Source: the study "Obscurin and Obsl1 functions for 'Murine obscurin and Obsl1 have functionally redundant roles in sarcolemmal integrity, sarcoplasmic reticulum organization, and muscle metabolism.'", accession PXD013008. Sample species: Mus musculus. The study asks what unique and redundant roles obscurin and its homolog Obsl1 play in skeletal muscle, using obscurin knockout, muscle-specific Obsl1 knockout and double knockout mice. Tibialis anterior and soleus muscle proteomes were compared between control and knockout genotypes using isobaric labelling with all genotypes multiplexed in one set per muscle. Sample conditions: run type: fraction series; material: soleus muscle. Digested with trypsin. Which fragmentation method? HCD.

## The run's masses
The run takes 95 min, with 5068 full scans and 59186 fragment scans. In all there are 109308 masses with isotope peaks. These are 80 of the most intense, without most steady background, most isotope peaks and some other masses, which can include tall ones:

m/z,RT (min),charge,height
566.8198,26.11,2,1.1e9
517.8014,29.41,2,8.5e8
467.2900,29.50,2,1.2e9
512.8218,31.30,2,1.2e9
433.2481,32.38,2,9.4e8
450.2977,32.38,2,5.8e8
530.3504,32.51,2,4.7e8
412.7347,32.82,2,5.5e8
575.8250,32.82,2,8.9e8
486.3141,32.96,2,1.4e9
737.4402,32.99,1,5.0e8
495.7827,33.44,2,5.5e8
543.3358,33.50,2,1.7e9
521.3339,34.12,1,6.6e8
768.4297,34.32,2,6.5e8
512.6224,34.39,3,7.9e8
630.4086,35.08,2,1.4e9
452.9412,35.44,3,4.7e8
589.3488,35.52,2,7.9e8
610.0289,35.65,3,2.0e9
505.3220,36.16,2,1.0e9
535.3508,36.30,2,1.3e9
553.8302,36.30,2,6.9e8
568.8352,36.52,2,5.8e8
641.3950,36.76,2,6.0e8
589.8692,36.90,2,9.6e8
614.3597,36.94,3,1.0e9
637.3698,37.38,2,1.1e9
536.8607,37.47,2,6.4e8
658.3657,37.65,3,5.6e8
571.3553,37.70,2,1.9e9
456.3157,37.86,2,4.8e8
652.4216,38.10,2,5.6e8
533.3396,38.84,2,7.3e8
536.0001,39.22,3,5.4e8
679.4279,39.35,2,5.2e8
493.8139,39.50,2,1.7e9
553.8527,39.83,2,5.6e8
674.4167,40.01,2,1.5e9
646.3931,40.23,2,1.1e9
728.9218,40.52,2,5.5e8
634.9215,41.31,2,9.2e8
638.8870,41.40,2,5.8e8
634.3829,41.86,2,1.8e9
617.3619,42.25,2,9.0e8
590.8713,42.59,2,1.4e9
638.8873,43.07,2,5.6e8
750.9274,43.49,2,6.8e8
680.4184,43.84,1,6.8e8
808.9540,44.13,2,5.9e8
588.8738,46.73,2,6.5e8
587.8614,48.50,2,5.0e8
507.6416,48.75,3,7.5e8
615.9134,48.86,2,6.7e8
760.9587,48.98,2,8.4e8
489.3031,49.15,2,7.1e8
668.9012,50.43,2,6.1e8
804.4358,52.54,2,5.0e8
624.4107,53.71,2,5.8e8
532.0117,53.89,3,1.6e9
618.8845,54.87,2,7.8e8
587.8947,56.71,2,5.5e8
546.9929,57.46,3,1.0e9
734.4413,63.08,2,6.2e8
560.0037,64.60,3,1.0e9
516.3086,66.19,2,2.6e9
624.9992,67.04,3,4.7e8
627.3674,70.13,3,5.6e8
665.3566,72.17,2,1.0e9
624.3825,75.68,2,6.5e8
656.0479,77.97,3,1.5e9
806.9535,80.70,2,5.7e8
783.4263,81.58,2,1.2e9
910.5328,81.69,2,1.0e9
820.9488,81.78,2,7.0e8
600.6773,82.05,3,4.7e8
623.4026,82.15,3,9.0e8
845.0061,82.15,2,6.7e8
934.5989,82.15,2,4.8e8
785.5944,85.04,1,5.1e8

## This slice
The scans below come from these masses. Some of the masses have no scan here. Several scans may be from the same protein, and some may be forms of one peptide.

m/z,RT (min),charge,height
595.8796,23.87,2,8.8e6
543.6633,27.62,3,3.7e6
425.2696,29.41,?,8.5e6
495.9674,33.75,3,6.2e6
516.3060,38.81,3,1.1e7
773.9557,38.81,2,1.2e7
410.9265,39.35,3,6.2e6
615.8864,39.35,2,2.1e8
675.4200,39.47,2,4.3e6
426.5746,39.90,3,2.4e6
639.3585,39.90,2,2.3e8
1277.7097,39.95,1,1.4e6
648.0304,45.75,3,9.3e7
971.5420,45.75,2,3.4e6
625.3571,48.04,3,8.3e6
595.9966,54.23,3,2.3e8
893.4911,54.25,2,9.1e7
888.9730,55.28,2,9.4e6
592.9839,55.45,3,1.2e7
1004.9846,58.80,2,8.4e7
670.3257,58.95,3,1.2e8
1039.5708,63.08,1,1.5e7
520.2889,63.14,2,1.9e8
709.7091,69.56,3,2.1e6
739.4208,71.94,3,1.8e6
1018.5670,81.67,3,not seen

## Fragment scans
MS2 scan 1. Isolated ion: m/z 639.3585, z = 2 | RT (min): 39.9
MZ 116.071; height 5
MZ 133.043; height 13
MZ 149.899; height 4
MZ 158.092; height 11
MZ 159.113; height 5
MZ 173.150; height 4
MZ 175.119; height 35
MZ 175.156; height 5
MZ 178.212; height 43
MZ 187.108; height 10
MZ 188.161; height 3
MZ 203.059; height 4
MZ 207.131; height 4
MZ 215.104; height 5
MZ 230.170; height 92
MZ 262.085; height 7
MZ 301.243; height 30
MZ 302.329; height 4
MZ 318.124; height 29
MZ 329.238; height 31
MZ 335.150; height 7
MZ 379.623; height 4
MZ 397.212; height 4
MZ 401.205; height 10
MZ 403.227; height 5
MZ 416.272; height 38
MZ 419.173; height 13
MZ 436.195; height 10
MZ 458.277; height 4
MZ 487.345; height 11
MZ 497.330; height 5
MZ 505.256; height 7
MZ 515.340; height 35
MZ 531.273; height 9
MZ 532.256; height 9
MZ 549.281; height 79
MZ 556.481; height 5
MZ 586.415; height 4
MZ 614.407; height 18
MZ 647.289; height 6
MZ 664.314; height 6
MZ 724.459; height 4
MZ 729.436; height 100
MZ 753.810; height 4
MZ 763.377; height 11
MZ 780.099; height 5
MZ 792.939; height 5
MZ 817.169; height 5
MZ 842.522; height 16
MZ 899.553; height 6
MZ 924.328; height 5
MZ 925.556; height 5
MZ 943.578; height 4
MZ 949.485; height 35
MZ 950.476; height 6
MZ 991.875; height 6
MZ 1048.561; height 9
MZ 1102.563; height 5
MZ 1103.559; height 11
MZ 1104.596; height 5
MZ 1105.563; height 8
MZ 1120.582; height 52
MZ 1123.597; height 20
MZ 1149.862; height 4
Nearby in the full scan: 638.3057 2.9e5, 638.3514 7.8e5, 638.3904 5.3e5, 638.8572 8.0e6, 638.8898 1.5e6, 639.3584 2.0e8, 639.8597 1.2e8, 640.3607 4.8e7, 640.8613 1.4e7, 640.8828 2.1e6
What it could be: {"(tmt)-VSVVDLTC(cam)R": "very strong"}
Source protein: Glyceraldehyde-3-phosphate dehydrogenase (Gapdh, P16858) (or a close relative)
Fragment ions:
* 133.043 = imm(C(cam))
* 158.092 = y1-NH3
* 159.113 = internal SV-CO
* 175.119 = y1
* 187.108 = internal SV
* 215.104 = internal VD
* 230.170 = cleaved tag
* 262.085 = internal TC(cam)
* 301.243 = a1
* 318.124 = y2-NH3
* 329.238 = b1
* 335.150 = y2
* 401.205 = internal SVVD
* 416.272 = b2
* 419.173 = y3-NH3
* 436.195 = y3
* 487.345 = a3
* 497.330 = b3-H2O
* 515.340 = b3
* 531.273 = y4-H2O
* 532.256 = y4-NH3
* 549.281 = y4
* 586.415 = a4
* 614.407 = b4
* 647.289 = y5-NH3
* 664.314 = y5
* 729.436 = b5
* 763.377 = y6
* 842.522 = b6
* 925.556 = b7-H2O
* 943.578 = b7
* 949.485 = y8

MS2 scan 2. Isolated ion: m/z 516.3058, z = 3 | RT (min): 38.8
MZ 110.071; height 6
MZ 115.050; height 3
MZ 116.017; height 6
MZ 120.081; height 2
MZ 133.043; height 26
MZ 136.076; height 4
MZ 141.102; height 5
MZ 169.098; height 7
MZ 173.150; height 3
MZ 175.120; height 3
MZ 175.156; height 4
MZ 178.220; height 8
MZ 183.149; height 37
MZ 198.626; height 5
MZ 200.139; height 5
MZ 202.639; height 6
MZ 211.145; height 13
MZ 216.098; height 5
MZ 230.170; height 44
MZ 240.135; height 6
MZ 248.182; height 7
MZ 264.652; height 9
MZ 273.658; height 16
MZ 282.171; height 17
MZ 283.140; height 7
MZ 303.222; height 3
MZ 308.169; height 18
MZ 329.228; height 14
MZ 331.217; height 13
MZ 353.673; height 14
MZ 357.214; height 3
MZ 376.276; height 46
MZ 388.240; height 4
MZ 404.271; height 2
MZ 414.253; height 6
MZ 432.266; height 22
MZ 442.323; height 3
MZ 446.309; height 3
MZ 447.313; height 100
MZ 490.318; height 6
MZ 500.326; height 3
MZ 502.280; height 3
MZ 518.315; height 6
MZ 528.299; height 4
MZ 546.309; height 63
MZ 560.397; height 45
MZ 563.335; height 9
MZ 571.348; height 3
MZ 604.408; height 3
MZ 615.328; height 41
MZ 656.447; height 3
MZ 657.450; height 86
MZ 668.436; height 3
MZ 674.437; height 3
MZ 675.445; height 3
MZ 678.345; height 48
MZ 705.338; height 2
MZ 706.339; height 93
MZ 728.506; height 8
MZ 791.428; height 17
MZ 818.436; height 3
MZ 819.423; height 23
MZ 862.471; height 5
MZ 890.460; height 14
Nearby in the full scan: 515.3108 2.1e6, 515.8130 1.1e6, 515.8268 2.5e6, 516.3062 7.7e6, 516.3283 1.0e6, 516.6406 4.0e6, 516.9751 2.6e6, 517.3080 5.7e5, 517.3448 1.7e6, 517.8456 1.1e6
What it could be: {"(tmt)-TTNC(cam)LAPLAK(tmt)": "very strong"}
Source protein: Glyceraldehyde-3-phosphate dehydrogenase (Gapdh, P16858) (or a close relative)
Fragment ions:
* 133.043 = imm(C(cam))
* 141.102 = internal AP-CO
* 169.098 = internal AP
* 183.149 = internal PL-CO
* 211.145 = internal PL
* 216.098 = internal TN
* 230.170 = cleaved tag
* 303.222 = a1
* 329.228 = y4^2
* 331.217 = b1
* 376.276 = y1
* 404.271 = a2
* 414.253 = b2-H2O
* 432.266 = b2
* 447.313 = y2
* 518.315 = a3
* 528.299 = b3-H2O
* 546.309 = b3
* 560.397 = y3
* 657.450 = y4
* 678.345 = a4
* 706.339 = b4
* 791.428 = a5
* 819.423 = b5
* 862.471 = a6
* 890.460 = b6

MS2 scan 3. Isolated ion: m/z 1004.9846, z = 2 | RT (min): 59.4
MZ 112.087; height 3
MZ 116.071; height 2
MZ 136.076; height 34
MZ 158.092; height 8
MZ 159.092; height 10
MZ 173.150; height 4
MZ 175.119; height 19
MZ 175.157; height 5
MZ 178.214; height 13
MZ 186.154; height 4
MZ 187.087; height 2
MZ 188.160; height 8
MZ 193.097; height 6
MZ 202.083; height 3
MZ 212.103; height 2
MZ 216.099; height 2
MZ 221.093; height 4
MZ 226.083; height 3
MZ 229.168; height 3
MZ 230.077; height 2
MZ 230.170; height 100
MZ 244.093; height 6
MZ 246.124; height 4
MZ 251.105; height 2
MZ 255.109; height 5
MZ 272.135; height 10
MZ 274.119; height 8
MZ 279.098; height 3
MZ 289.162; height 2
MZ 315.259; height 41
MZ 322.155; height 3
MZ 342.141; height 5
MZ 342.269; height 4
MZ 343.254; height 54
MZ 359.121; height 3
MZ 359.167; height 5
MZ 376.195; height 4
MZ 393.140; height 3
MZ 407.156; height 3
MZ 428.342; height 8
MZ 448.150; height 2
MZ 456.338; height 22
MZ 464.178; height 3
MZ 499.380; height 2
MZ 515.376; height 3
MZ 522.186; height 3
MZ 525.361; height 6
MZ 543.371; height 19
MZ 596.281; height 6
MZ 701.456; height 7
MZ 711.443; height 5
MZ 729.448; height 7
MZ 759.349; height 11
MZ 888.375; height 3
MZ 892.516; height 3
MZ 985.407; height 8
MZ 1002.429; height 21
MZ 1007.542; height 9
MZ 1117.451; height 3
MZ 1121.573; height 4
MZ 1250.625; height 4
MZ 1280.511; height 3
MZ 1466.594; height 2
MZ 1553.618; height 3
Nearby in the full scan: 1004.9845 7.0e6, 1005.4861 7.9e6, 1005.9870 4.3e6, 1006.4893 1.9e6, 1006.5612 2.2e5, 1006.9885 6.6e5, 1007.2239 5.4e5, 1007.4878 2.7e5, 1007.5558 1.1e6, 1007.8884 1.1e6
What it could be: {"(tmt)-LISWYDNEYGYSNR": "very strong"}
Source protein: Glyceraldehyde-3-phosphate dehydrogenase (Gapdh, P16858)
Fragment ions:
* 112.087 = imm(R-NH3)
* 136.076 = imm(Y)
* 158.092 = y1-NH3
* 159.092 = imm(W)
* 175.119 = y1
* 193.097 = internal YG-CO
* 202.083 = internal SN
* 216.099 = internal NE-CO
* 221.093 = internal YG
* 226.083 = internal NE-H2O
* 230.077 = internal DN
* 230.170 = cleaved tag
* 244.093 = internal NE
* 246.124 = internal SW-CO
* 251.105 = internal YS
* 272.135 = y2-NH3
* 274.119 = internal SW
* 279.098 = internal YD
* 289.162 = y2
* 315.259 = a1
* 343.254 = b1
* 359.121 = internal DNE
* 359.167 = y3-NH3
* 376.195 = y3
* 393.140 = internal YDN
* 407.156 = internal NEY
* 428.342 = a2
* 456.338 = b2
* 464.178 = internal NEYG
* 515.376 = a3
* 522.186 = internal YDNE
* 525.361 = b3-H2O
* 543.371 = b3
* 596.281 = y5
* 701.456 = a4
* 711.443 = b4-H2O
* 729.448 = b4
* 759.349 = y6
* 888.375 = y7
* 892.516 = b5
* 985.407 = y8-NH3
* 1002.429 = y8
* 1007.542 = b6
* 1117.451 = y9
* 1121.573 = b7
* 1250.625 = b8
* 1280.511 = y10
* 1466.594 = y11
* 1553.618 = y12

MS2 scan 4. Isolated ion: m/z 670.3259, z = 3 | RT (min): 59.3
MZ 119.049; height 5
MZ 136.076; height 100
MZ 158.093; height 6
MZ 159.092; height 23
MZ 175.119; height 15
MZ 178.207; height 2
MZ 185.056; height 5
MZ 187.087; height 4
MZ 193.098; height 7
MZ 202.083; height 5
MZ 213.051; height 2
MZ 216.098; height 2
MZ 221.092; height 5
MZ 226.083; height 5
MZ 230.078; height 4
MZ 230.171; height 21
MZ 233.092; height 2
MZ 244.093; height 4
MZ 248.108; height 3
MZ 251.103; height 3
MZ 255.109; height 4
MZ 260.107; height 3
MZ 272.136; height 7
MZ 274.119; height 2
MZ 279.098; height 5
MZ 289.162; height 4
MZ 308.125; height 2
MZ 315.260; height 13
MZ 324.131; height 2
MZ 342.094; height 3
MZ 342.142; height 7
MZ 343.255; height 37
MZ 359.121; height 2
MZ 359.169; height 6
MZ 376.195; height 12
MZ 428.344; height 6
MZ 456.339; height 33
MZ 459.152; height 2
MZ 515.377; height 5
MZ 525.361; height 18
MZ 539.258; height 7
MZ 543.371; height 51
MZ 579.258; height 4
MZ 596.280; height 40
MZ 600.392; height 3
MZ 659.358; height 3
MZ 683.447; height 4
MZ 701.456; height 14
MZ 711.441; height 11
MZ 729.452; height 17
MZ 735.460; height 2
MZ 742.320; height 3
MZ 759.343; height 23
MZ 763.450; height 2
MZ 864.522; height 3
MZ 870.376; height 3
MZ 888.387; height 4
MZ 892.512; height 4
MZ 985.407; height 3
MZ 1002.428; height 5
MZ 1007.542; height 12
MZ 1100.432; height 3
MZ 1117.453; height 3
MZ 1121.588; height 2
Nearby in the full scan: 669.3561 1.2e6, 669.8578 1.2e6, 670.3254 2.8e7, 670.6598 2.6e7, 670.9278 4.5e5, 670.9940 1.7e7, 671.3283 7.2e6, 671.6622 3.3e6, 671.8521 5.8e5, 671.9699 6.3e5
The same neutral mass as scan 3, at another charge and at about the same time. The peaks in common include that scan's y1, y2, y3, y5, y6, y7, y8 and y9.
What it could be: {"(tmt)-LISWYDNEYGYSNR": "very strong"}
Source protein: Glyceraldehyde-3-phosphate dehydrogenase (Gapdh, P16858)
Fragment ions:
* 136.076 = imm(Y)
* 158.093 = y1-NH3
* 159.092 = imm(W)
* 175.119 = y1
* 193.098 = internal YG-CO
* 202.083 = internal SN
* 216.098 = internal NE-CO
* 221.092 = internal YG
* 226.083 = internal NE-H2O
* 230.078 = internal DN
* 230.171 = cleaved tag
* 233.092 = internal YS-H2O
* 244.093 = internal NE
* 251.103 = internal YS
* 272.136 = y2-NH3
* 274.119 = internal SW
* 279.098 = internal YD
* 289.162 = y2
* 308.125 = internal GYS
* 315.260 = a1
* 343.255 = b1
* 359.121 = internal DNE
* 359.169 = y3-NH3
* 376.195 = y3
* 428.344 = a2
* 456.339 = b2
* 515.377 = a3
* 525.361 = b3-H2O
* 539.258 = y4
* 543.371 = b3
* 579.258 = y5-NH3
* 596.280 = y5
* 701.456 = a4
* 711.441 = b4-H2O
* 729.452 = b4
* 742.320 = y6-NH3
* 759.343 = y6
* 864.522 = a5
* 870.376 = y7-H2O
* 888.387 = y7
* 892.512 = b5
* 985.407 = y8-NH3
* 1002.428 = y8
* 1007.542 = b6
* 1100.432 = y9-NH3
* 1117.453 = y9
* 1121.588 = b7

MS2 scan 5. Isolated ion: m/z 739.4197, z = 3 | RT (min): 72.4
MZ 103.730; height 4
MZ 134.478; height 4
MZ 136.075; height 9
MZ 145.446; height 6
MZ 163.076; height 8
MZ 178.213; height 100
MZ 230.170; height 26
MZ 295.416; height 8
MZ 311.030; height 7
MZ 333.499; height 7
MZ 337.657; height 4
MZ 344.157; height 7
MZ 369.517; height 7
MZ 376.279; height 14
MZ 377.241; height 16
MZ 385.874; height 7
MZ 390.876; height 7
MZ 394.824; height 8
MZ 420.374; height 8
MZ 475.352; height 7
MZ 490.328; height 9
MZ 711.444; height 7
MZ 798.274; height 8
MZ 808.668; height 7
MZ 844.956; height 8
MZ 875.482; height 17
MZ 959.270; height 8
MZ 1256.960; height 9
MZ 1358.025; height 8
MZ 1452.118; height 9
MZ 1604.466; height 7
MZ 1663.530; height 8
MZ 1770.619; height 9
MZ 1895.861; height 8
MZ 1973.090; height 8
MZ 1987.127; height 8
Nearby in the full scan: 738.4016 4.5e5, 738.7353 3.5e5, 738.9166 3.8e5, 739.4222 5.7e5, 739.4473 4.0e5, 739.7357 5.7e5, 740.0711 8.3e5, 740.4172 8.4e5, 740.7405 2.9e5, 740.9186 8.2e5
What it could be: no peptide assigned

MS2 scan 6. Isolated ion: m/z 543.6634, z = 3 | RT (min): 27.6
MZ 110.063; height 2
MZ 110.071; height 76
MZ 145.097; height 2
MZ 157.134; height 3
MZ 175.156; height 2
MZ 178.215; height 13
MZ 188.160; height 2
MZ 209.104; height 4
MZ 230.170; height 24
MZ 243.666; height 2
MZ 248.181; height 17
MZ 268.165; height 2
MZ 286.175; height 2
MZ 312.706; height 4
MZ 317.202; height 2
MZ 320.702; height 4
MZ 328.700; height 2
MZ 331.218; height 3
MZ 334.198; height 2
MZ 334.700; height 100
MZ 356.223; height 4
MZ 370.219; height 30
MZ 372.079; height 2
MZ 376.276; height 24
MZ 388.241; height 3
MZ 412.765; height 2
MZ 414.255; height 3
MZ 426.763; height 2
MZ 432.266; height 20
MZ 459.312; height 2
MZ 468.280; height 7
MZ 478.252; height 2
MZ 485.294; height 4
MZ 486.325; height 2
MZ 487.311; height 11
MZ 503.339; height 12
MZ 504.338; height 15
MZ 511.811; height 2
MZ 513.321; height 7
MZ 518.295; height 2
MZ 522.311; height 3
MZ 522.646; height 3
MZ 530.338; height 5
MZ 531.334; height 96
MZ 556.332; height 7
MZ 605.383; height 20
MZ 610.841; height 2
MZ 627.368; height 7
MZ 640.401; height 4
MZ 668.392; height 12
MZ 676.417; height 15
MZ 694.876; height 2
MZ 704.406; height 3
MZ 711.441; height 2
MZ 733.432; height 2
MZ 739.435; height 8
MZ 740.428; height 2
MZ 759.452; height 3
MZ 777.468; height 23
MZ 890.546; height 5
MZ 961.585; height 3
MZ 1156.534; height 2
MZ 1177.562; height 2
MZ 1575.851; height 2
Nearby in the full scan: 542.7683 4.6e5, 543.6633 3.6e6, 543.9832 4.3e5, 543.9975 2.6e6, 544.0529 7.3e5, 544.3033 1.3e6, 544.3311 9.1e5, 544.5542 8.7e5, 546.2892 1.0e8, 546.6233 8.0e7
What it could be: {"(tmt)-TTVHAITATQK(tmt)": "very strong"}
Source protein: Glyceraldehyde-3-phosphate dehydrogenase (Gapdh, P16858)
Fragment ions:
* 110.071 = imm(H)
* 209.104 = internal HA
* 230.170 = cleaved tag
* 268.165 = internal AIT-H2O
* 286.175 = internal AIT
* 331.218 = b1
* 334.700 = b4^2
* 370.219 = b5^2
* 376.276 = y1
* 414.255 = b2-H2O
* 426.763 = b6^2
* 432.266 = b2
* 468.280 = b7-H2O^2
* 486.325 = y2-H2O
* 487.311 = y2-NH3
* 503.339 = a3
* 504.338 = y2
* 513.321 = b3-H2O
* 531.334 = b3
* 605.383 = y3
* 640.401 = a4
* 668.392 = b4
* 676.417 = y4
* 739.435 = b5
* 759.452 = y5-H2O
* 777.468 = y5
* 890.546 = y6
* 961.585 = y7

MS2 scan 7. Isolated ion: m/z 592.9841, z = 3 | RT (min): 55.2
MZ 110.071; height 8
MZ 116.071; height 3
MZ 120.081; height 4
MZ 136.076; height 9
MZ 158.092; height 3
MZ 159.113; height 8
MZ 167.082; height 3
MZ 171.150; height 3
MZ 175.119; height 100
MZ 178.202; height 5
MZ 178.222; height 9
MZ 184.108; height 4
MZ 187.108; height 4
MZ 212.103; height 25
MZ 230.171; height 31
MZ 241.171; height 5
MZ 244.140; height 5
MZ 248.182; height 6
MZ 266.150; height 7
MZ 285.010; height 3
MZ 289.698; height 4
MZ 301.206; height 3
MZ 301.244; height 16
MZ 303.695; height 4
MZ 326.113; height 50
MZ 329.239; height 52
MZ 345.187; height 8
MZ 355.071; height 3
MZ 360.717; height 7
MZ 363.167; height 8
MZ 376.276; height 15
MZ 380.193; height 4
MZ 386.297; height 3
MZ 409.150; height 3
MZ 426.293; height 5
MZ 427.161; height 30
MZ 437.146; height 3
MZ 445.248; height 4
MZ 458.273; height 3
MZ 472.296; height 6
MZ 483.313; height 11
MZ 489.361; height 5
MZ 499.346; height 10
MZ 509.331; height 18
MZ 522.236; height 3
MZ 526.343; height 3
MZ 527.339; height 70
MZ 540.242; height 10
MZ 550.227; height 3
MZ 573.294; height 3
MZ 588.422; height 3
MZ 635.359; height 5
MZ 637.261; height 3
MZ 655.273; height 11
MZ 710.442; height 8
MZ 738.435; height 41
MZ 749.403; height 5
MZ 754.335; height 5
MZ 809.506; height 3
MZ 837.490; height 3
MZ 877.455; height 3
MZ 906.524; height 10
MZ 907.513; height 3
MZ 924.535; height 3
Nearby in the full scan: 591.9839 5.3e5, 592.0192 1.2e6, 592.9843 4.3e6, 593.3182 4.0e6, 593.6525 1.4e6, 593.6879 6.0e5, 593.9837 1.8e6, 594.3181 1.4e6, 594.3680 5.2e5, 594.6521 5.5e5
What it could be: {"(tmt)-VPTPNVSVVDLTC(triox)R": "strong"}
Source protein: Glyceraldehyde-3-phosphate dehydrogenase (Gapdh, P16858) (or a close relative)
Fragment ions:
* 158.092 = y1-NH3
* 159.113 = internal VS-CO
* 175.119 = y1
* 184.108 = internal PN-CO
* 187.108 = internal VS
* 212.103 = internal PN
* 230.171 = cleaved tag
* 301.244 = a1
* 326.113 = y2
* 329.239 = b1
* 409.150 = y3-H2O
* 426.293 = b2
* 427.161 = y3
* 499.346 = a3
* 509.331 = b3-H2O
* 522.236 = y4-H2O
* 527.339 = b3
* 540.242 = y4
* 637.261 = y5-H2O
* 655.273 = y5
* 710.442 = a5
* 738.435 = b5
* 754.335 = y6
* 906.524 = b7-H2O
* 907.513 = b7-NH3
* 924.535 = b7

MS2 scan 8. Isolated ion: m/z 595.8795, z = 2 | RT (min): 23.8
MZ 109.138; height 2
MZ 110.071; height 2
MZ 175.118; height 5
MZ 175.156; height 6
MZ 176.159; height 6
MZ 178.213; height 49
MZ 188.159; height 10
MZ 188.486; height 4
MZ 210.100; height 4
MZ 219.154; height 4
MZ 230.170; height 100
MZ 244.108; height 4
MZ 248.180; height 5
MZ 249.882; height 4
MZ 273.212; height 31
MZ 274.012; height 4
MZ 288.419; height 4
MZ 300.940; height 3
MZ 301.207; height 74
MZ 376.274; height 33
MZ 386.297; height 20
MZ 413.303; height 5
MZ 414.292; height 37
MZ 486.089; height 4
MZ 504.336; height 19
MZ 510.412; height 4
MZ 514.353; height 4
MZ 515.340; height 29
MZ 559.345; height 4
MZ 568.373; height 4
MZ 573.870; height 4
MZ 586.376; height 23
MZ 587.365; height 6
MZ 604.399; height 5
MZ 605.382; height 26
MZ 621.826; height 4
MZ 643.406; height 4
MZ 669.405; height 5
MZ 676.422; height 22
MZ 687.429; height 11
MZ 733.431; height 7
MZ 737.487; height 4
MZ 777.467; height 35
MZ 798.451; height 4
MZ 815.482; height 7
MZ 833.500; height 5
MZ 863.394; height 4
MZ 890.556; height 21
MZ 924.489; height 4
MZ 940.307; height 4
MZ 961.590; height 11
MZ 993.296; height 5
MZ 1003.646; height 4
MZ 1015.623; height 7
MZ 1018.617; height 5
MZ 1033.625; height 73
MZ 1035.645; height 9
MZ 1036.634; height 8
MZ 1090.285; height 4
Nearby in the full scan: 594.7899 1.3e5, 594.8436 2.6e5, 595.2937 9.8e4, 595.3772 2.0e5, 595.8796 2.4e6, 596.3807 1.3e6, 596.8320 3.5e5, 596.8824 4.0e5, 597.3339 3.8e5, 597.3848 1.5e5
Relative to scan 6, the neutral mass is about 438.22 Da lighter. The peaks in common include scan 6's y1, y2, y3, y4, y5 and y6. Shifted by that mass: scan 6's b5 to 301.207 (b1 here).
What it could be: {"(tmt)-AITATQK(tmt)": "very strong"}
Source protein: Glyceraldehyde-3-phosphate dehydrogenase (Gapdh, P16858)
Fragment ions:
* 230.170 = cleaved tag
* 273.212 = a1
* 301.207 = b1
* 376.274 = y1
* 386.297 = a2
* 414.292 = b2
* 504.336 = y2
* 515.340 = b3
* 586.376 = b4
* 587.365 = p-NH3^2
* 605.382 = y3
* 676.422 = y4
* 687.429 = b5
* 777.467 = y5
* 798.451 = b6-NH3
* 815.482 = b6
* 890.556 = y6

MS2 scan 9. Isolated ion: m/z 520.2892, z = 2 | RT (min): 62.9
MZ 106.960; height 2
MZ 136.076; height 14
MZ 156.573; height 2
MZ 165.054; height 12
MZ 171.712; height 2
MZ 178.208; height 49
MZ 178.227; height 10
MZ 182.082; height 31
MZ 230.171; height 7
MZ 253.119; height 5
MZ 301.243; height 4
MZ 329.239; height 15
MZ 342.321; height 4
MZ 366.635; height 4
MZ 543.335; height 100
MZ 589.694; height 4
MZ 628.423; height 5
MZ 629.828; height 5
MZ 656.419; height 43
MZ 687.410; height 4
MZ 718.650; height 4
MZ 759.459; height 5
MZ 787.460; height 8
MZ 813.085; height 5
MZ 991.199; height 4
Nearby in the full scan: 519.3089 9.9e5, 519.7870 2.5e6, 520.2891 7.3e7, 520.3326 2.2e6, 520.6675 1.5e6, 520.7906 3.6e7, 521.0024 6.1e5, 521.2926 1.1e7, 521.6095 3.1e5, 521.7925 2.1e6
What it could be: {"(tmt)-VVDLMAY": "very strong"}
Source protein: Glyceraldehyde-3-phosphate dehydrogenase (Gapdh, P16858)
Fragment ions:
* 136.076 = imm(Y)
* 182.082 = y1
* 230.171 = cleaved tag
* 253.119 = y2
* 301.243 = a1
* 329.239 = b1
* 543.335 = b3
* 628.423 = a4
* 656.419 = b4
* 787.460 = b5

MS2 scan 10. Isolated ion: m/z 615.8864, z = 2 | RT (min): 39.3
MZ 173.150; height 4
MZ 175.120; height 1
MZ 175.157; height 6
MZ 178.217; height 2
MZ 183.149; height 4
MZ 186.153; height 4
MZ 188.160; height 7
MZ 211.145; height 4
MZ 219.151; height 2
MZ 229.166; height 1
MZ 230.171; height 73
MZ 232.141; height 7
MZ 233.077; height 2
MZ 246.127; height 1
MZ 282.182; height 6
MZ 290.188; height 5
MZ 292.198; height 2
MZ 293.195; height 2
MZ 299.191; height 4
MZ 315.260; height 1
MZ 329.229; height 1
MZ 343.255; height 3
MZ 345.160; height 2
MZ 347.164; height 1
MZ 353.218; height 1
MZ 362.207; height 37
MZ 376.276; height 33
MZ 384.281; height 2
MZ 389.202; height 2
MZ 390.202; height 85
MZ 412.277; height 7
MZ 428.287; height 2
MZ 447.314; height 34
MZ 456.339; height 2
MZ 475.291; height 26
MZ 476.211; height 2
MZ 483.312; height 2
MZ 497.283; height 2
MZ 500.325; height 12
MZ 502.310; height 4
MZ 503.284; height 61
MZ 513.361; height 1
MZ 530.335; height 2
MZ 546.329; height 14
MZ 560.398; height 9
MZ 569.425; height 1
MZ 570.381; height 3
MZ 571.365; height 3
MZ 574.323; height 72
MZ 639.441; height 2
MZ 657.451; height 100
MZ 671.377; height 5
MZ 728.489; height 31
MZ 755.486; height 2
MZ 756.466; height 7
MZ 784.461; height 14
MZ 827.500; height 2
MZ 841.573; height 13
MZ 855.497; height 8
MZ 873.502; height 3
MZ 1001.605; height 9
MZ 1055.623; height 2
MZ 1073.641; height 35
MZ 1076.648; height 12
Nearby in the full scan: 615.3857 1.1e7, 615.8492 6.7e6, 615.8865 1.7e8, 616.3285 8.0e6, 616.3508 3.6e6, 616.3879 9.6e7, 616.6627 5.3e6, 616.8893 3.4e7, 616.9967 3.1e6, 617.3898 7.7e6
Relative to scan 2, the neutral mass is about 316.14 Da lighter. Recurring here: that scan's y1, y2, y3, y4 and y4^2. Moved by the same mass: scan 2's b4 to 390.202 (b1 here), b5 to 503.284 (b2 here), b6 to 574.323 (b3 here).
What it could be: {"(tmt)-C(cam)LAPLAK(tmt)": "very strong"}
Source protein: Glyceraldehyde-3-phosphate dehydrogenase (Gapdh, P16858) (or a close relative)
Fragment ions:
* 183.149 = internal PL-CO
* 211.145 = internal PL
* 230.171 = cleaved tag
* 282.182 = internal LAP
* 329.229 = y4^2
* 353.218 = internal APLA
* 362.207 = a1
* 376.276 = y1
* 390.202 = b1
* 447.314 = y2
* 475.291 = a2
* 503.284 = b2
* 546.329 = a3
* 560.398 = y3
* 574.323 = b3
* 639.441 = y4-H2O
* 657.451 = y4
* 671.377 = b4
* 728.489 = y5
* 756.466 = a5
* 784.461 = b5
* 827.500 = a6
* 841.573 = y6
* 855.497 = b6

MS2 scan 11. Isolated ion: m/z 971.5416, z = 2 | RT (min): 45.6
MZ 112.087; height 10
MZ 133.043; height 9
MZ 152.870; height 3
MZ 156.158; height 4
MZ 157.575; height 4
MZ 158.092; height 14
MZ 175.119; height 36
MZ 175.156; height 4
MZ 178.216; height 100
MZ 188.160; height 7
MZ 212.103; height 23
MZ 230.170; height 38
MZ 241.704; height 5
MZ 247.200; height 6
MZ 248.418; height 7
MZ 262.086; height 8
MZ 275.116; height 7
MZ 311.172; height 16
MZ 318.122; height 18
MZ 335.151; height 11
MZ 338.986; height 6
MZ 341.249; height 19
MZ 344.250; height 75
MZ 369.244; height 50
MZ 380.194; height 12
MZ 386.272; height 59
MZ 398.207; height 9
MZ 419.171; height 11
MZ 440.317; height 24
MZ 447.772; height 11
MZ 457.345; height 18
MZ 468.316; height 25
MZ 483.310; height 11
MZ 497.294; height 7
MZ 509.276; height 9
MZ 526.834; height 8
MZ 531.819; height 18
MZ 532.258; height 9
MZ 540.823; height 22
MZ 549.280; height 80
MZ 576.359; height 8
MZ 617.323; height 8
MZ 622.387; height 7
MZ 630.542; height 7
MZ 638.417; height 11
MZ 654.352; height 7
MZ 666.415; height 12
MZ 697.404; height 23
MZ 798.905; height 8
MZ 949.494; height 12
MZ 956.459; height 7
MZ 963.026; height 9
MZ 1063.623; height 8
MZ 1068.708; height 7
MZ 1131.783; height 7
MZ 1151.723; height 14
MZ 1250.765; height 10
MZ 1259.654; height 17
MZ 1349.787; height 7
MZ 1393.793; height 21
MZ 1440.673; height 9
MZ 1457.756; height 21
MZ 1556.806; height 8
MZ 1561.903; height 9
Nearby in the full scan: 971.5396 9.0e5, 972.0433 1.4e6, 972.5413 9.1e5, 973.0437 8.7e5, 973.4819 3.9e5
Relative to scan 1, the neutral mass is about 664.37 Da heavier. Shared peaks include scan 1's y1, y2, y4 and y8. Shifted by that mass: that scan's b5 to 1393.793 (b11 here).
What it could be: {"(tmt)-RVPTPNVSVVDLTC(cam)R": "very strong"}
Source protein: Glyceraldehyde-3-phosphate dehydrogenase (Gapdh, P16858) (or a close relative)
Fragment ions:
* 112.087 = imm(R-NH3)
* 133.043 = imm(C(cam))
* 158.092 = y1-NH3
* 175.119 = y1
* 212.103 = internal PN
* 230.170 = cleaved tag
* 262.086 = internal TC(cam)
* 311.172 = internal PNV
* 318.122 = y2-NH3
* 335.151 = y2
* 386.272 = b1
* 398.207 = internal PNVS
* 419.171 = y3-NH3
* 457.345 = a2
* 468.316 = b2-NH3
* 509.276 = internal PTPNV
* 531.819 = b8-H2O^2
* 532.258 = y4-NH3
* 540.823 = b8^2
* 549.280 = y4
* 666.415 = b4-NH3
* 697.404 = b11^2
* 949.494 = y8
* 963.026 = p-NH3^2
* 1063.623 = b8-NH3
* 1259.654 = y11
* 1393.793 = b11
* 1457.756 = y13
* 1556.806 = y14

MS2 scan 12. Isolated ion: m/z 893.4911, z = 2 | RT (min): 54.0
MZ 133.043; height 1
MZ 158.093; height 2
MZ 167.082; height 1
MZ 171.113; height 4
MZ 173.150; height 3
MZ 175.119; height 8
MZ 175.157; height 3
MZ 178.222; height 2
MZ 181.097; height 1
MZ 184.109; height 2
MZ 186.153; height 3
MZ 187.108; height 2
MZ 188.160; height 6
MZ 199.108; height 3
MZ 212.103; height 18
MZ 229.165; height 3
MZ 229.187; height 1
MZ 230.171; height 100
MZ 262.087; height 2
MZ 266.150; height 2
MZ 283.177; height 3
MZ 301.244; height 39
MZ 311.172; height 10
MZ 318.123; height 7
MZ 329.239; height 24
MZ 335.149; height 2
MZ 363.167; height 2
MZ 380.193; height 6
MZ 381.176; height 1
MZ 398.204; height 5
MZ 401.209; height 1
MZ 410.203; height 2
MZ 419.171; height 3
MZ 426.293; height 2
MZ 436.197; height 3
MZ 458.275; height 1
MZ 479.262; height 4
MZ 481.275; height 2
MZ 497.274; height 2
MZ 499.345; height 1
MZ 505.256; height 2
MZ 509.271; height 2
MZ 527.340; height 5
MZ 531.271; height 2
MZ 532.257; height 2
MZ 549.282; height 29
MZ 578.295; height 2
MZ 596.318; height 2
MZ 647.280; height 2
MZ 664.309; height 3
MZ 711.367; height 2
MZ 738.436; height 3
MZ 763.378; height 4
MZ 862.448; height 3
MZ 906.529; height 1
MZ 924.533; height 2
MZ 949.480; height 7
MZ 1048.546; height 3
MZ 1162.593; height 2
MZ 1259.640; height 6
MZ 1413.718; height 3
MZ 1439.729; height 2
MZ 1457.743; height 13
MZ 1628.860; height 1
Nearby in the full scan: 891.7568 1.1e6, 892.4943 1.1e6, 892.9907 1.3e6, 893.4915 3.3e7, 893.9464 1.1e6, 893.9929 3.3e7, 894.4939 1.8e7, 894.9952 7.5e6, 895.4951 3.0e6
Compared with scan 7, this peptide measures about 9.04 Da heavier. Shared peaks include that scan's b1, b2, b3, b5, b7 and y1. Shifted by that mass: that scan's y2 to 335.149, y3 to 436.197, y4 to 549.282, y5 to 664.309, y6 to 763.378.
What it could be: {"(tmt)-VPTPNVSVVDLTC(cam)R": "very strong"}
Source protein: Glyceraldehyde-3-phosphate dehydrogenase (Gapdh, P16858) (or a close relative)
Fragment ions:
* 133.043 = imm(C(cam))
* 158.093 = y1-NH3
* 171.113 = internal PT-CO
* 175.119 = y1
* 181.097 = internal PT-H2O
* 184.109 = internal PN-CO
* 187.108 = internal VS
* 199.108 = internal PT
* 212.103 = internal PN
* 230.171 = cleaved tag
* 262.087 = internal TC(cam)
* 301.244 = a1
* 311.172 = internal PNV
* 318.123 = y2-NH3
* 329.239 = b1
* 335.149 = y2
* 398.204 = internal PNVS
* 410.203 = internal PTPN
* 419.171 = y3-NH3
* 426.293 = b2
* 436.197 = y3
* 497.274 = internal PNVSV
* 499.345 = a3
* 509.271 = internal PTPNV
* 527.340 = b3
* 531.271 = y4-H2O
* 532.257 = y4-NH3
* 549.282 = y4
* 647.280 = y5-NH3
* 664.309 = y5
* 738.436 = b5
* 763.378 = y6
* 862.448 = y7
* 906.529 = b7-H2O
* 924.533 = b7
* 949.480 = y8
* 1048.546 = y9
* 1162.593 = y10
* 1259.640 = y11
* 1439.729 = y13-H2O
* 1457.743 = y13

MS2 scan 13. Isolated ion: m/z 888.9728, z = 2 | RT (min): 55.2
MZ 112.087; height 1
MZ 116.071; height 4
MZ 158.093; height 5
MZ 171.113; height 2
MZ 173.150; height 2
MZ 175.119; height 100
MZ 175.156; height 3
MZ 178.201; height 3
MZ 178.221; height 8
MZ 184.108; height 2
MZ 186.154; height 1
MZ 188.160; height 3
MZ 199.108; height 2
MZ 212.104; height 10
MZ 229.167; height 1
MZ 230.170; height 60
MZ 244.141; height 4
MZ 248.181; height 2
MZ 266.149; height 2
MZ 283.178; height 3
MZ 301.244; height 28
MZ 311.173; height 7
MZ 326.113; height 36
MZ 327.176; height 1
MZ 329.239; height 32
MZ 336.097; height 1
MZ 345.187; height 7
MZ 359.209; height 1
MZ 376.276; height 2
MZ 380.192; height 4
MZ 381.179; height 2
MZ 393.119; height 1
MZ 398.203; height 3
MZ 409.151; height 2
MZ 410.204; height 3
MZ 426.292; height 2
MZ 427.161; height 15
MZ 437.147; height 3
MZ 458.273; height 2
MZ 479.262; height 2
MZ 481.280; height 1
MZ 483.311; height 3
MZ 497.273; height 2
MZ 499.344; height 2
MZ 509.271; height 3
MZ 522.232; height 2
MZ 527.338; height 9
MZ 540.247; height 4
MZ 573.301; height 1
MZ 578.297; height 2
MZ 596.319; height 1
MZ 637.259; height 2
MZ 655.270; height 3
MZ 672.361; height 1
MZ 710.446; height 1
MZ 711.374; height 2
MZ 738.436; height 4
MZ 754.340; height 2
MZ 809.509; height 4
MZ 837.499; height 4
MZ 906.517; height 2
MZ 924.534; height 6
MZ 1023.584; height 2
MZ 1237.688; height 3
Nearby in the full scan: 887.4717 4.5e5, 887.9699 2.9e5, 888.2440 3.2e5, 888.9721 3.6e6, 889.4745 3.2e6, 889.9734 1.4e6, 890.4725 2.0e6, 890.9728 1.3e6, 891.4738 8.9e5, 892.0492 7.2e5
The same neutral mass as scan 7, at another charge and at about the same time. The peaks in common include that scan's b5, b7, y1, y2, y3, y4, y5 and y6.
What it could be: {"(tmt)-VPTPNVSVVDLTC(triox)R": "strong"}
Source protein: Glyceraldehyde-3-phosphate dehydrogenase (Gapdh, P16858) (or a close relative)
Fragment ions:
* 112.087 = imm(R-NH3)
* 158.093 = y1-NH3
* 171.113 = internal PT-CO
* 175.119 = y1
* 184.108 = internal PN-CO
* 199.108 = internal PT
* 212.104 = internal PN
* 230.170 = cleaved tag
* 301.244 = a1
* 311.173 = internal PNV
* 326.113 = y2
* 329.239 = b1
* 398.203 = internal PNVS
* 409.151 = y3-H2O
* 410.204 = internal PTPN
* 426.292 = b2
* 427.161 = y3
* 497.273 = internal PNVSV
* 499.344 = a3
* 509.271 = internal PTPNV
* 522.232 = y4-H2O
* 527.338 = b3
* 540.247 = y4
* 637.259 = y5-H2O
* 655.270 = y5
* 738.436 = b5
* 754.340 = y6
* 809.509 = a6
* 837.499 = b6
* 906.517 = b7-H2O
* 924.534 = b7
* 1237.688 = b10

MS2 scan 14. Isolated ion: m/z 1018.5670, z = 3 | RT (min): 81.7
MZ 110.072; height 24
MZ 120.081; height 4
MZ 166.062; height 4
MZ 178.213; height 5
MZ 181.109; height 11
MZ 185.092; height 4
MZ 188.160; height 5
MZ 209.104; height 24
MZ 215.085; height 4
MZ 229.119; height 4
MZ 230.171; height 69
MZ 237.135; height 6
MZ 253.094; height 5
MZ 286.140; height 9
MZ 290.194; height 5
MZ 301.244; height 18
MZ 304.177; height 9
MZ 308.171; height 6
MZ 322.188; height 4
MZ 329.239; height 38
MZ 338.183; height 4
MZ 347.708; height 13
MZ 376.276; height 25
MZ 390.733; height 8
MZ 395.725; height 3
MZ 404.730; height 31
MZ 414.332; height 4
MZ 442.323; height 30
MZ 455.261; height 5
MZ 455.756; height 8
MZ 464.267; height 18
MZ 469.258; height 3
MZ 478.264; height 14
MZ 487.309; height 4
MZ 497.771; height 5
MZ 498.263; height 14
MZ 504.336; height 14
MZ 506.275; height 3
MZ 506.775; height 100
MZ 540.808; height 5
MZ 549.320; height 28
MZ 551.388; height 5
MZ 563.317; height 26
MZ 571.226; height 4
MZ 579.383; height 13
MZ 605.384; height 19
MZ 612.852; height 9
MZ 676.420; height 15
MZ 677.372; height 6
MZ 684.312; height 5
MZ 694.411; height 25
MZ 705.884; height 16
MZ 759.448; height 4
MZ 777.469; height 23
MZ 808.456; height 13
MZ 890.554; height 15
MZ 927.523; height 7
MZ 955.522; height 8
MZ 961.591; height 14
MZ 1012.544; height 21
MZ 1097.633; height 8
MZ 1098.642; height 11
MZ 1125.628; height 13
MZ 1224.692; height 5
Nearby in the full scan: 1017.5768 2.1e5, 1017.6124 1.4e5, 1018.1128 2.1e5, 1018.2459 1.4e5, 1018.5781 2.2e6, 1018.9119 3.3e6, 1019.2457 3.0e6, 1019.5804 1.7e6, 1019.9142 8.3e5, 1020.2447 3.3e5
Against scan 6, this peptide measures about 1424.71 Da heavier. The peaks in common include scan 6's y1, y2, y3, y4, y5, y6 and y7.
What it could be: {"(tmt)-VIHDNFGIVEGLMTTVHAITATQK(tmt)": "very strong"}
Source protein: Glyceraldehyde-3-phosphate dehydrogenase (Gapdh, P16858)
Fragment ions:
* 110.072 = imm(H)
* 120.081 = imm(F)
* 181.109 = internal HA-CO
* 209.104 = internal HA
* 229.119 = internal VE
* 230.171 = cleaved tag
* 237.135 = internal VH
* 253.094 = internal HD
* 286.140 = internal VEG
* 290.194 = b3^2
* 301.244 = a1
* 308.171 = internal VHA
* 322.188 = internal HAI
* 329.239 = b1
* 338.183 = internal TVH
* 347.708 = b4^2
* 376.276 = y1
* 395.725 = b5-H2O^2
* 404.730 = b5^2
* 414.332 = a2
* 442.323 = b2
* 469.258 = b6-H2O^2
* 478.264 = b6^2
* 487.309 = y2-NH3
* 497.771 = b7-H2O^2
* 498.263 = b7-NH3^2
* 504.336 = y2
* 506.775 = b7^2
* 551.388 = a3
* 563.317 = b8^2
* 579.383 = b3
* 605.384 = y3
* 612.852 = b9^2
* 676.420 = y4
* 677.372 = b10^2
* 694.411 = b4
* 705.884 = b11^2
* 777.469 = y5
* 808.456 = b5
* 890.554 = y6
* 927.523 = a6
* 955.522 = b6
* 961.591 = y7
* 1012.544 = b7
* 1097.633 = a8
* 1098.642 = y8
* 1125.628 = b8
* 1224.692 = b9

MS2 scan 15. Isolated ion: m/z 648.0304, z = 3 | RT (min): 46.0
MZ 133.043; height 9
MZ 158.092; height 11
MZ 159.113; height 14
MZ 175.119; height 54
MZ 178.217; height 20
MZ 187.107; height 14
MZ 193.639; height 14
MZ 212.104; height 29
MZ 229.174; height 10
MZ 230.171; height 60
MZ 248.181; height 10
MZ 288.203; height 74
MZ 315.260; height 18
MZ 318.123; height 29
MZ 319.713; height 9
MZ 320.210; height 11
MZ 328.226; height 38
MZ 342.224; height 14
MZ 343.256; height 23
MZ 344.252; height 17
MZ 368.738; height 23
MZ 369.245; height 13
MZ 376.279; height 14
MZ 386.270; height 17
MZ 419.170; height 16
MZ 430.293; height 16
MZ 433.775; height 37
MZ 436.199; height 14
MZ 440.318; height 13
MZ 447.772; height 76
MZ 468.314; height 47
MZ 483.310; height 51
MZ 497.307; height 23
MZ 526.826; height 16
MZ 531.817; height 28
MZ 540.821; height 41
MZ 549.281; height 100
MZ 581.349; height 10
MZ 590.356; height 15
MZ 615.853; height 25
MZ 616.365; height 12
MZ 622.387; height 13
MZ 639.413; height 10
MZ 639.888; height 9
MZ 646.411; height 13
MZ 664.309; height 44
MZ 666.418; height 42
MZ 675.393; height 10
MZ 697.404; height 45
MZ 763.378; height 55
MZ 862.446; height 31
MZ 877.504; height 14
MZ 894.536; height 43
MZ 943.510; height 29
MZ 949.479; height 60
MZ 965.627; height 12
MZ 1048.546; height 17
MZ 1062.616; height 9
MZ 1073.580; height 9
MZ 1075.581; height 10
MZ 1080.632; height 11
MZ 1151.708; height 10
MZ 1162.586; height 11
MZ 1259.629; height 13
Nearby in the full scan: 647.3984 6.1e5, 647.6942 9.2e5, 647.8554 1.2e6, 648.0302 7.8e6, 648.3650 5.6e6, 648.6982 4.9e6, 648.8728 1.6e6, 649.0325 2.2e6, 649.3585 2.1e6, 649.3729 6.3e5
The same neutral mass as scan 11, in a different charge state and at about the same time. Recurring here: that scan's b1, b8^2, b11^2, y1, y4 and y8.
What it could be: {"(tmt)-RVPTPNVSVVDLTC(cam)R": "very strong"}
Source protein: Glyceraldehyde-3-phosphate dehydrogenase (Gapdh, P16858) (or a close relative)
Fragment ions:
* 133.043 = imm(C(cam))
* 158.092 = y1-NH3
* 159.113 = internal VS-CO
* 175.119 = y1
* 187.107 = internal VS
* 193.639 = b1^2
* 212.104 = internal PN
* 230.171 = cleaved tag
* 318.123 = y2-NH3
* 342.224 = b4^2
* 386.270 = b1
* 419.170 = y3-NH3
* 436.199 = y3
* 447.772 = b6^2
* 468.314 = b2-NH3
* 497.307 = b7^2
* 531.817 = b8-H2O^2
* 540.821 = b8^2
* 549.281 = y4
* 581.349 = b9-H2O^2
* 590.356 = b9^2
* 639.888 = b10^2
* 664.309 = y5
* 666.418 = b4-NH3
* 697.404 = b11^2
* 763.378 = y6
* 862.446 = y7
* 877.504 = b6-NH3
* 894.536 = b6
* 949.479 = y8
* 1048.546 = y9
* 1062.616 = b8-H2O
* 1080.632 = b8
* 1162.586 = y10

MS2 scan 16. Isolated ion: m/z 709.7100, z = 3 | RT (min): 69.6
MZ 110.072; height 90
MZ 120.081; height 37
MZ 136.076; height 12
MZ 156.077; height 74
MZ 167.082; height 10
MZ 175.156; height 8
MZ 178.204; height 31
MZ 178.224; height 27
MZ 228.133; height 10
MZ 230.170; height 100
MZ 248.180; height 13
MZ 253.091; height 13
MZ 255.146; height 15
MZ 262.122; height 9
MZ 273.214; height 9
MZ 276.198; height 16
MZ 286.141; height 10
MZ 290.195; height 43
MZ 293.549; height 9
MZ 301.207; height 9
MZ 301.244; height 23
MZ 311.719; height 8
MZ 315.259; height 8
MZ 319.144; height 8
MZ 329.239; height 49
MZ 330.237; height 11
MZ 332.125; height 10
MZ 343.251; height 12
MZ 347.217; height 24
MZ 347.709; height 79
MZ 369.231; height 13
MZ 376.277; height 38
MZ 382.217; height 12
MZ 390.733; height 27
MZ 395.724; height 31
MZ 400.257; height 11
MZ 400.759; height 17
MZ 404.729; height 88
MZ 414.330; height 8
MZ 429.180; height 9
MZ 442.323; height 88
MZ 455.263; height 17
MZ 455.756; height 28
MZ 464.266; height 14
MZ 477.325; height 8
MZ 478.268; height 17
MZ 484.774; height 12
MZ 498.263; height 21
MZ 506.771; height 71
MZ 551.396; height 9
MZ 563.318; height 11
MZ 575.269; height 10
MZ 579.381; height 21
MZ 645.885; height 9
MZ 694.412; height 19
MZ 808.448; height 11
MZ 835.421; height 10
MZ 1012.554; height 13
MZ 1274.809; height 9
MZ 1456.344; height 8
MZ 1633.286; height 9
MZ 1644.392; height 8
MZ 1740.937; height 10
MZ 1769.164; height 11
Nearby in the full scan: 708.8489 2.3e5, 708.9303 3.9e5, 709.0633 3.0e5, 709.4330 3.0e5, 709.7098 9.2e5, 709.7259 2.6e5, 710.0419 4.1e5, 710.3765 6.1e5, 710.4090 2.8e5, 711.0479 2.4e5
Relative to scan 14, the neutral mass is about 926.57 Da lighter. Shared peaks include that scan's b4, b4^2, b5, b5^2, b6^2, b7, b7^2 and b8^2.
What it could be: {"(tmt)-VIHDNFGIVEGLM(ox)TTVH": "very strong"}
Source protein: Glyceraldehyde-3-phosphate dehydrogenase (Gapdh, P16858)
Fragment ions:
* 110.072 = imm(H)
* 120.081 = imm(F)
* 156.077 = y1
* 230.170 = cleaved tag
* 255.146 = y2
* 286.141 = internal VEG
* 290.195 = b3^2
* 301.244 = a1
* 329.239 = b1
* 347.709 = b4^2
* 395.724 = b5-H2O^2
* 404.729 = b5^2
* 414.330 = a2
* 442.323 = b2
* 478.268 = b6^2
* 498.263 = b7-NH3^2
* 506.771 = b7^2
* 551.396 = a3
* 563.318 = b8^2
* 579.381 = b3
* 694.412 = b4
* 808.448 = b5
* 1012.554 = b7

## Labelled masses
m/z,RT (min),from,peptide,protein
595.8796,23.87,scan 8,(tmt)-AITATQK(tmt),Gapdh
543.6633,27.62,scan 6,(tmt)-TTVHAITATQK(tmt),Gapdh
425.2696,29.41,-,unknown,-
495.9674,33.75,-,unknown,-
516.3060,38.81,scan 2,(tmt)-TTNC(cam)LAPLAK(tmt),Gapdh (or a close relative)
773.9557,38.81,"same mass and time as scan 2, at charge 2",(tmt)-TTNC(cam)LAPLAK(tmt),Gapdh (or a close relative)
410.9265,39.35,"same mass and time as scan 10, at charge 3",(tmt)-C(cam)LAPLAK(tmt),Gapdh (or a close relative)
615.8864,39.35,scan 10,(tmt)-C(cam)LAPLAK(tmt),Gapdh (or a close relative)
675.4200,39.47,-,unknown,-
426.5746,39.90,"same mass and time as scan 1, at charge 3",(tmt)-VSVVDLTC(cam)R,Gapdh (or a close relative)
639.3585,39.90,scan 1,(tmt)-VSVVDLTC(cam)R,Gapdh (or a close relative)
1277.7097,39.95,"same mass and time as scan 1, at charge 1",(tmt)-VSVVDLTC(cam)R,Gapdh (or a close relative)
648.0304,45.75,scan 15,(tmt)-RVPTPNVSVVDLTC(cam)R,Gapdh (or a close relative)
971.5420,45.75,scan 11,(tmt)-RVPTPNVSVVDLTC(cam)R,Gapdh (or a close relative)
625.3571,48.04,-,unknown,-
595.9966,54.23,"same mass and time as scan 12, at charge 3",(tmt)-VPTPNVSVVDLTC(cam)R,Gapdh (or a close relative)
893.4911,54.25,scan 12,(tmt)-VPTPNVSVVDLTC(cam)R,Gapdh (or a close relative)
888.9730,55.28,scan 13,(tmt)-VPTPNVSVVDLTC(triox)R,Gapdh (or a close relative)
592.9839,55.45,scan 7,(tmt)-VPTPNVSVVDLTC(triox)R,Gapdh (or a close relative)
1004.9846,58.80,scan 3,(tmt)-LISWYDNEYGYSNR,Gapdh
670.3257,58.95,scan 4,(tmt)-LISWYDNEYGYSNR,Gapdh
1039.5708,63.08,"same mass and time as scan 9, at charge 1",(tmt)-VVDLMAY,Gapdh
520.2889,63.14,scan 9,(tmt)-VVDLMAY,Gapdh
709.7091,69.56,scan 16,(tmt)-VIHDNFGIVEGLM(ox)TTVH,Gapdh
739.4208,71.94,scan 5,unknown,-
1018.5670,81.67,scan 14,(tmt)-VIHDNFGIVEGLMTTVHAITATQK(tmt),Gapdh

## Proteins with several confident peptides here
- Scans 1, 2, 3, 4, 6, 7, 8, 9, 10, 11, 12, 13, 14, 15 and 16: 11 peptides of Glyceraldehyde-3-phosphate dehydrogenase (Gapdh, P16858). These scans cover residues 151-184, 232-246 and 308-328 of its 333 residues. 5 of the peptides could also come from a close relative.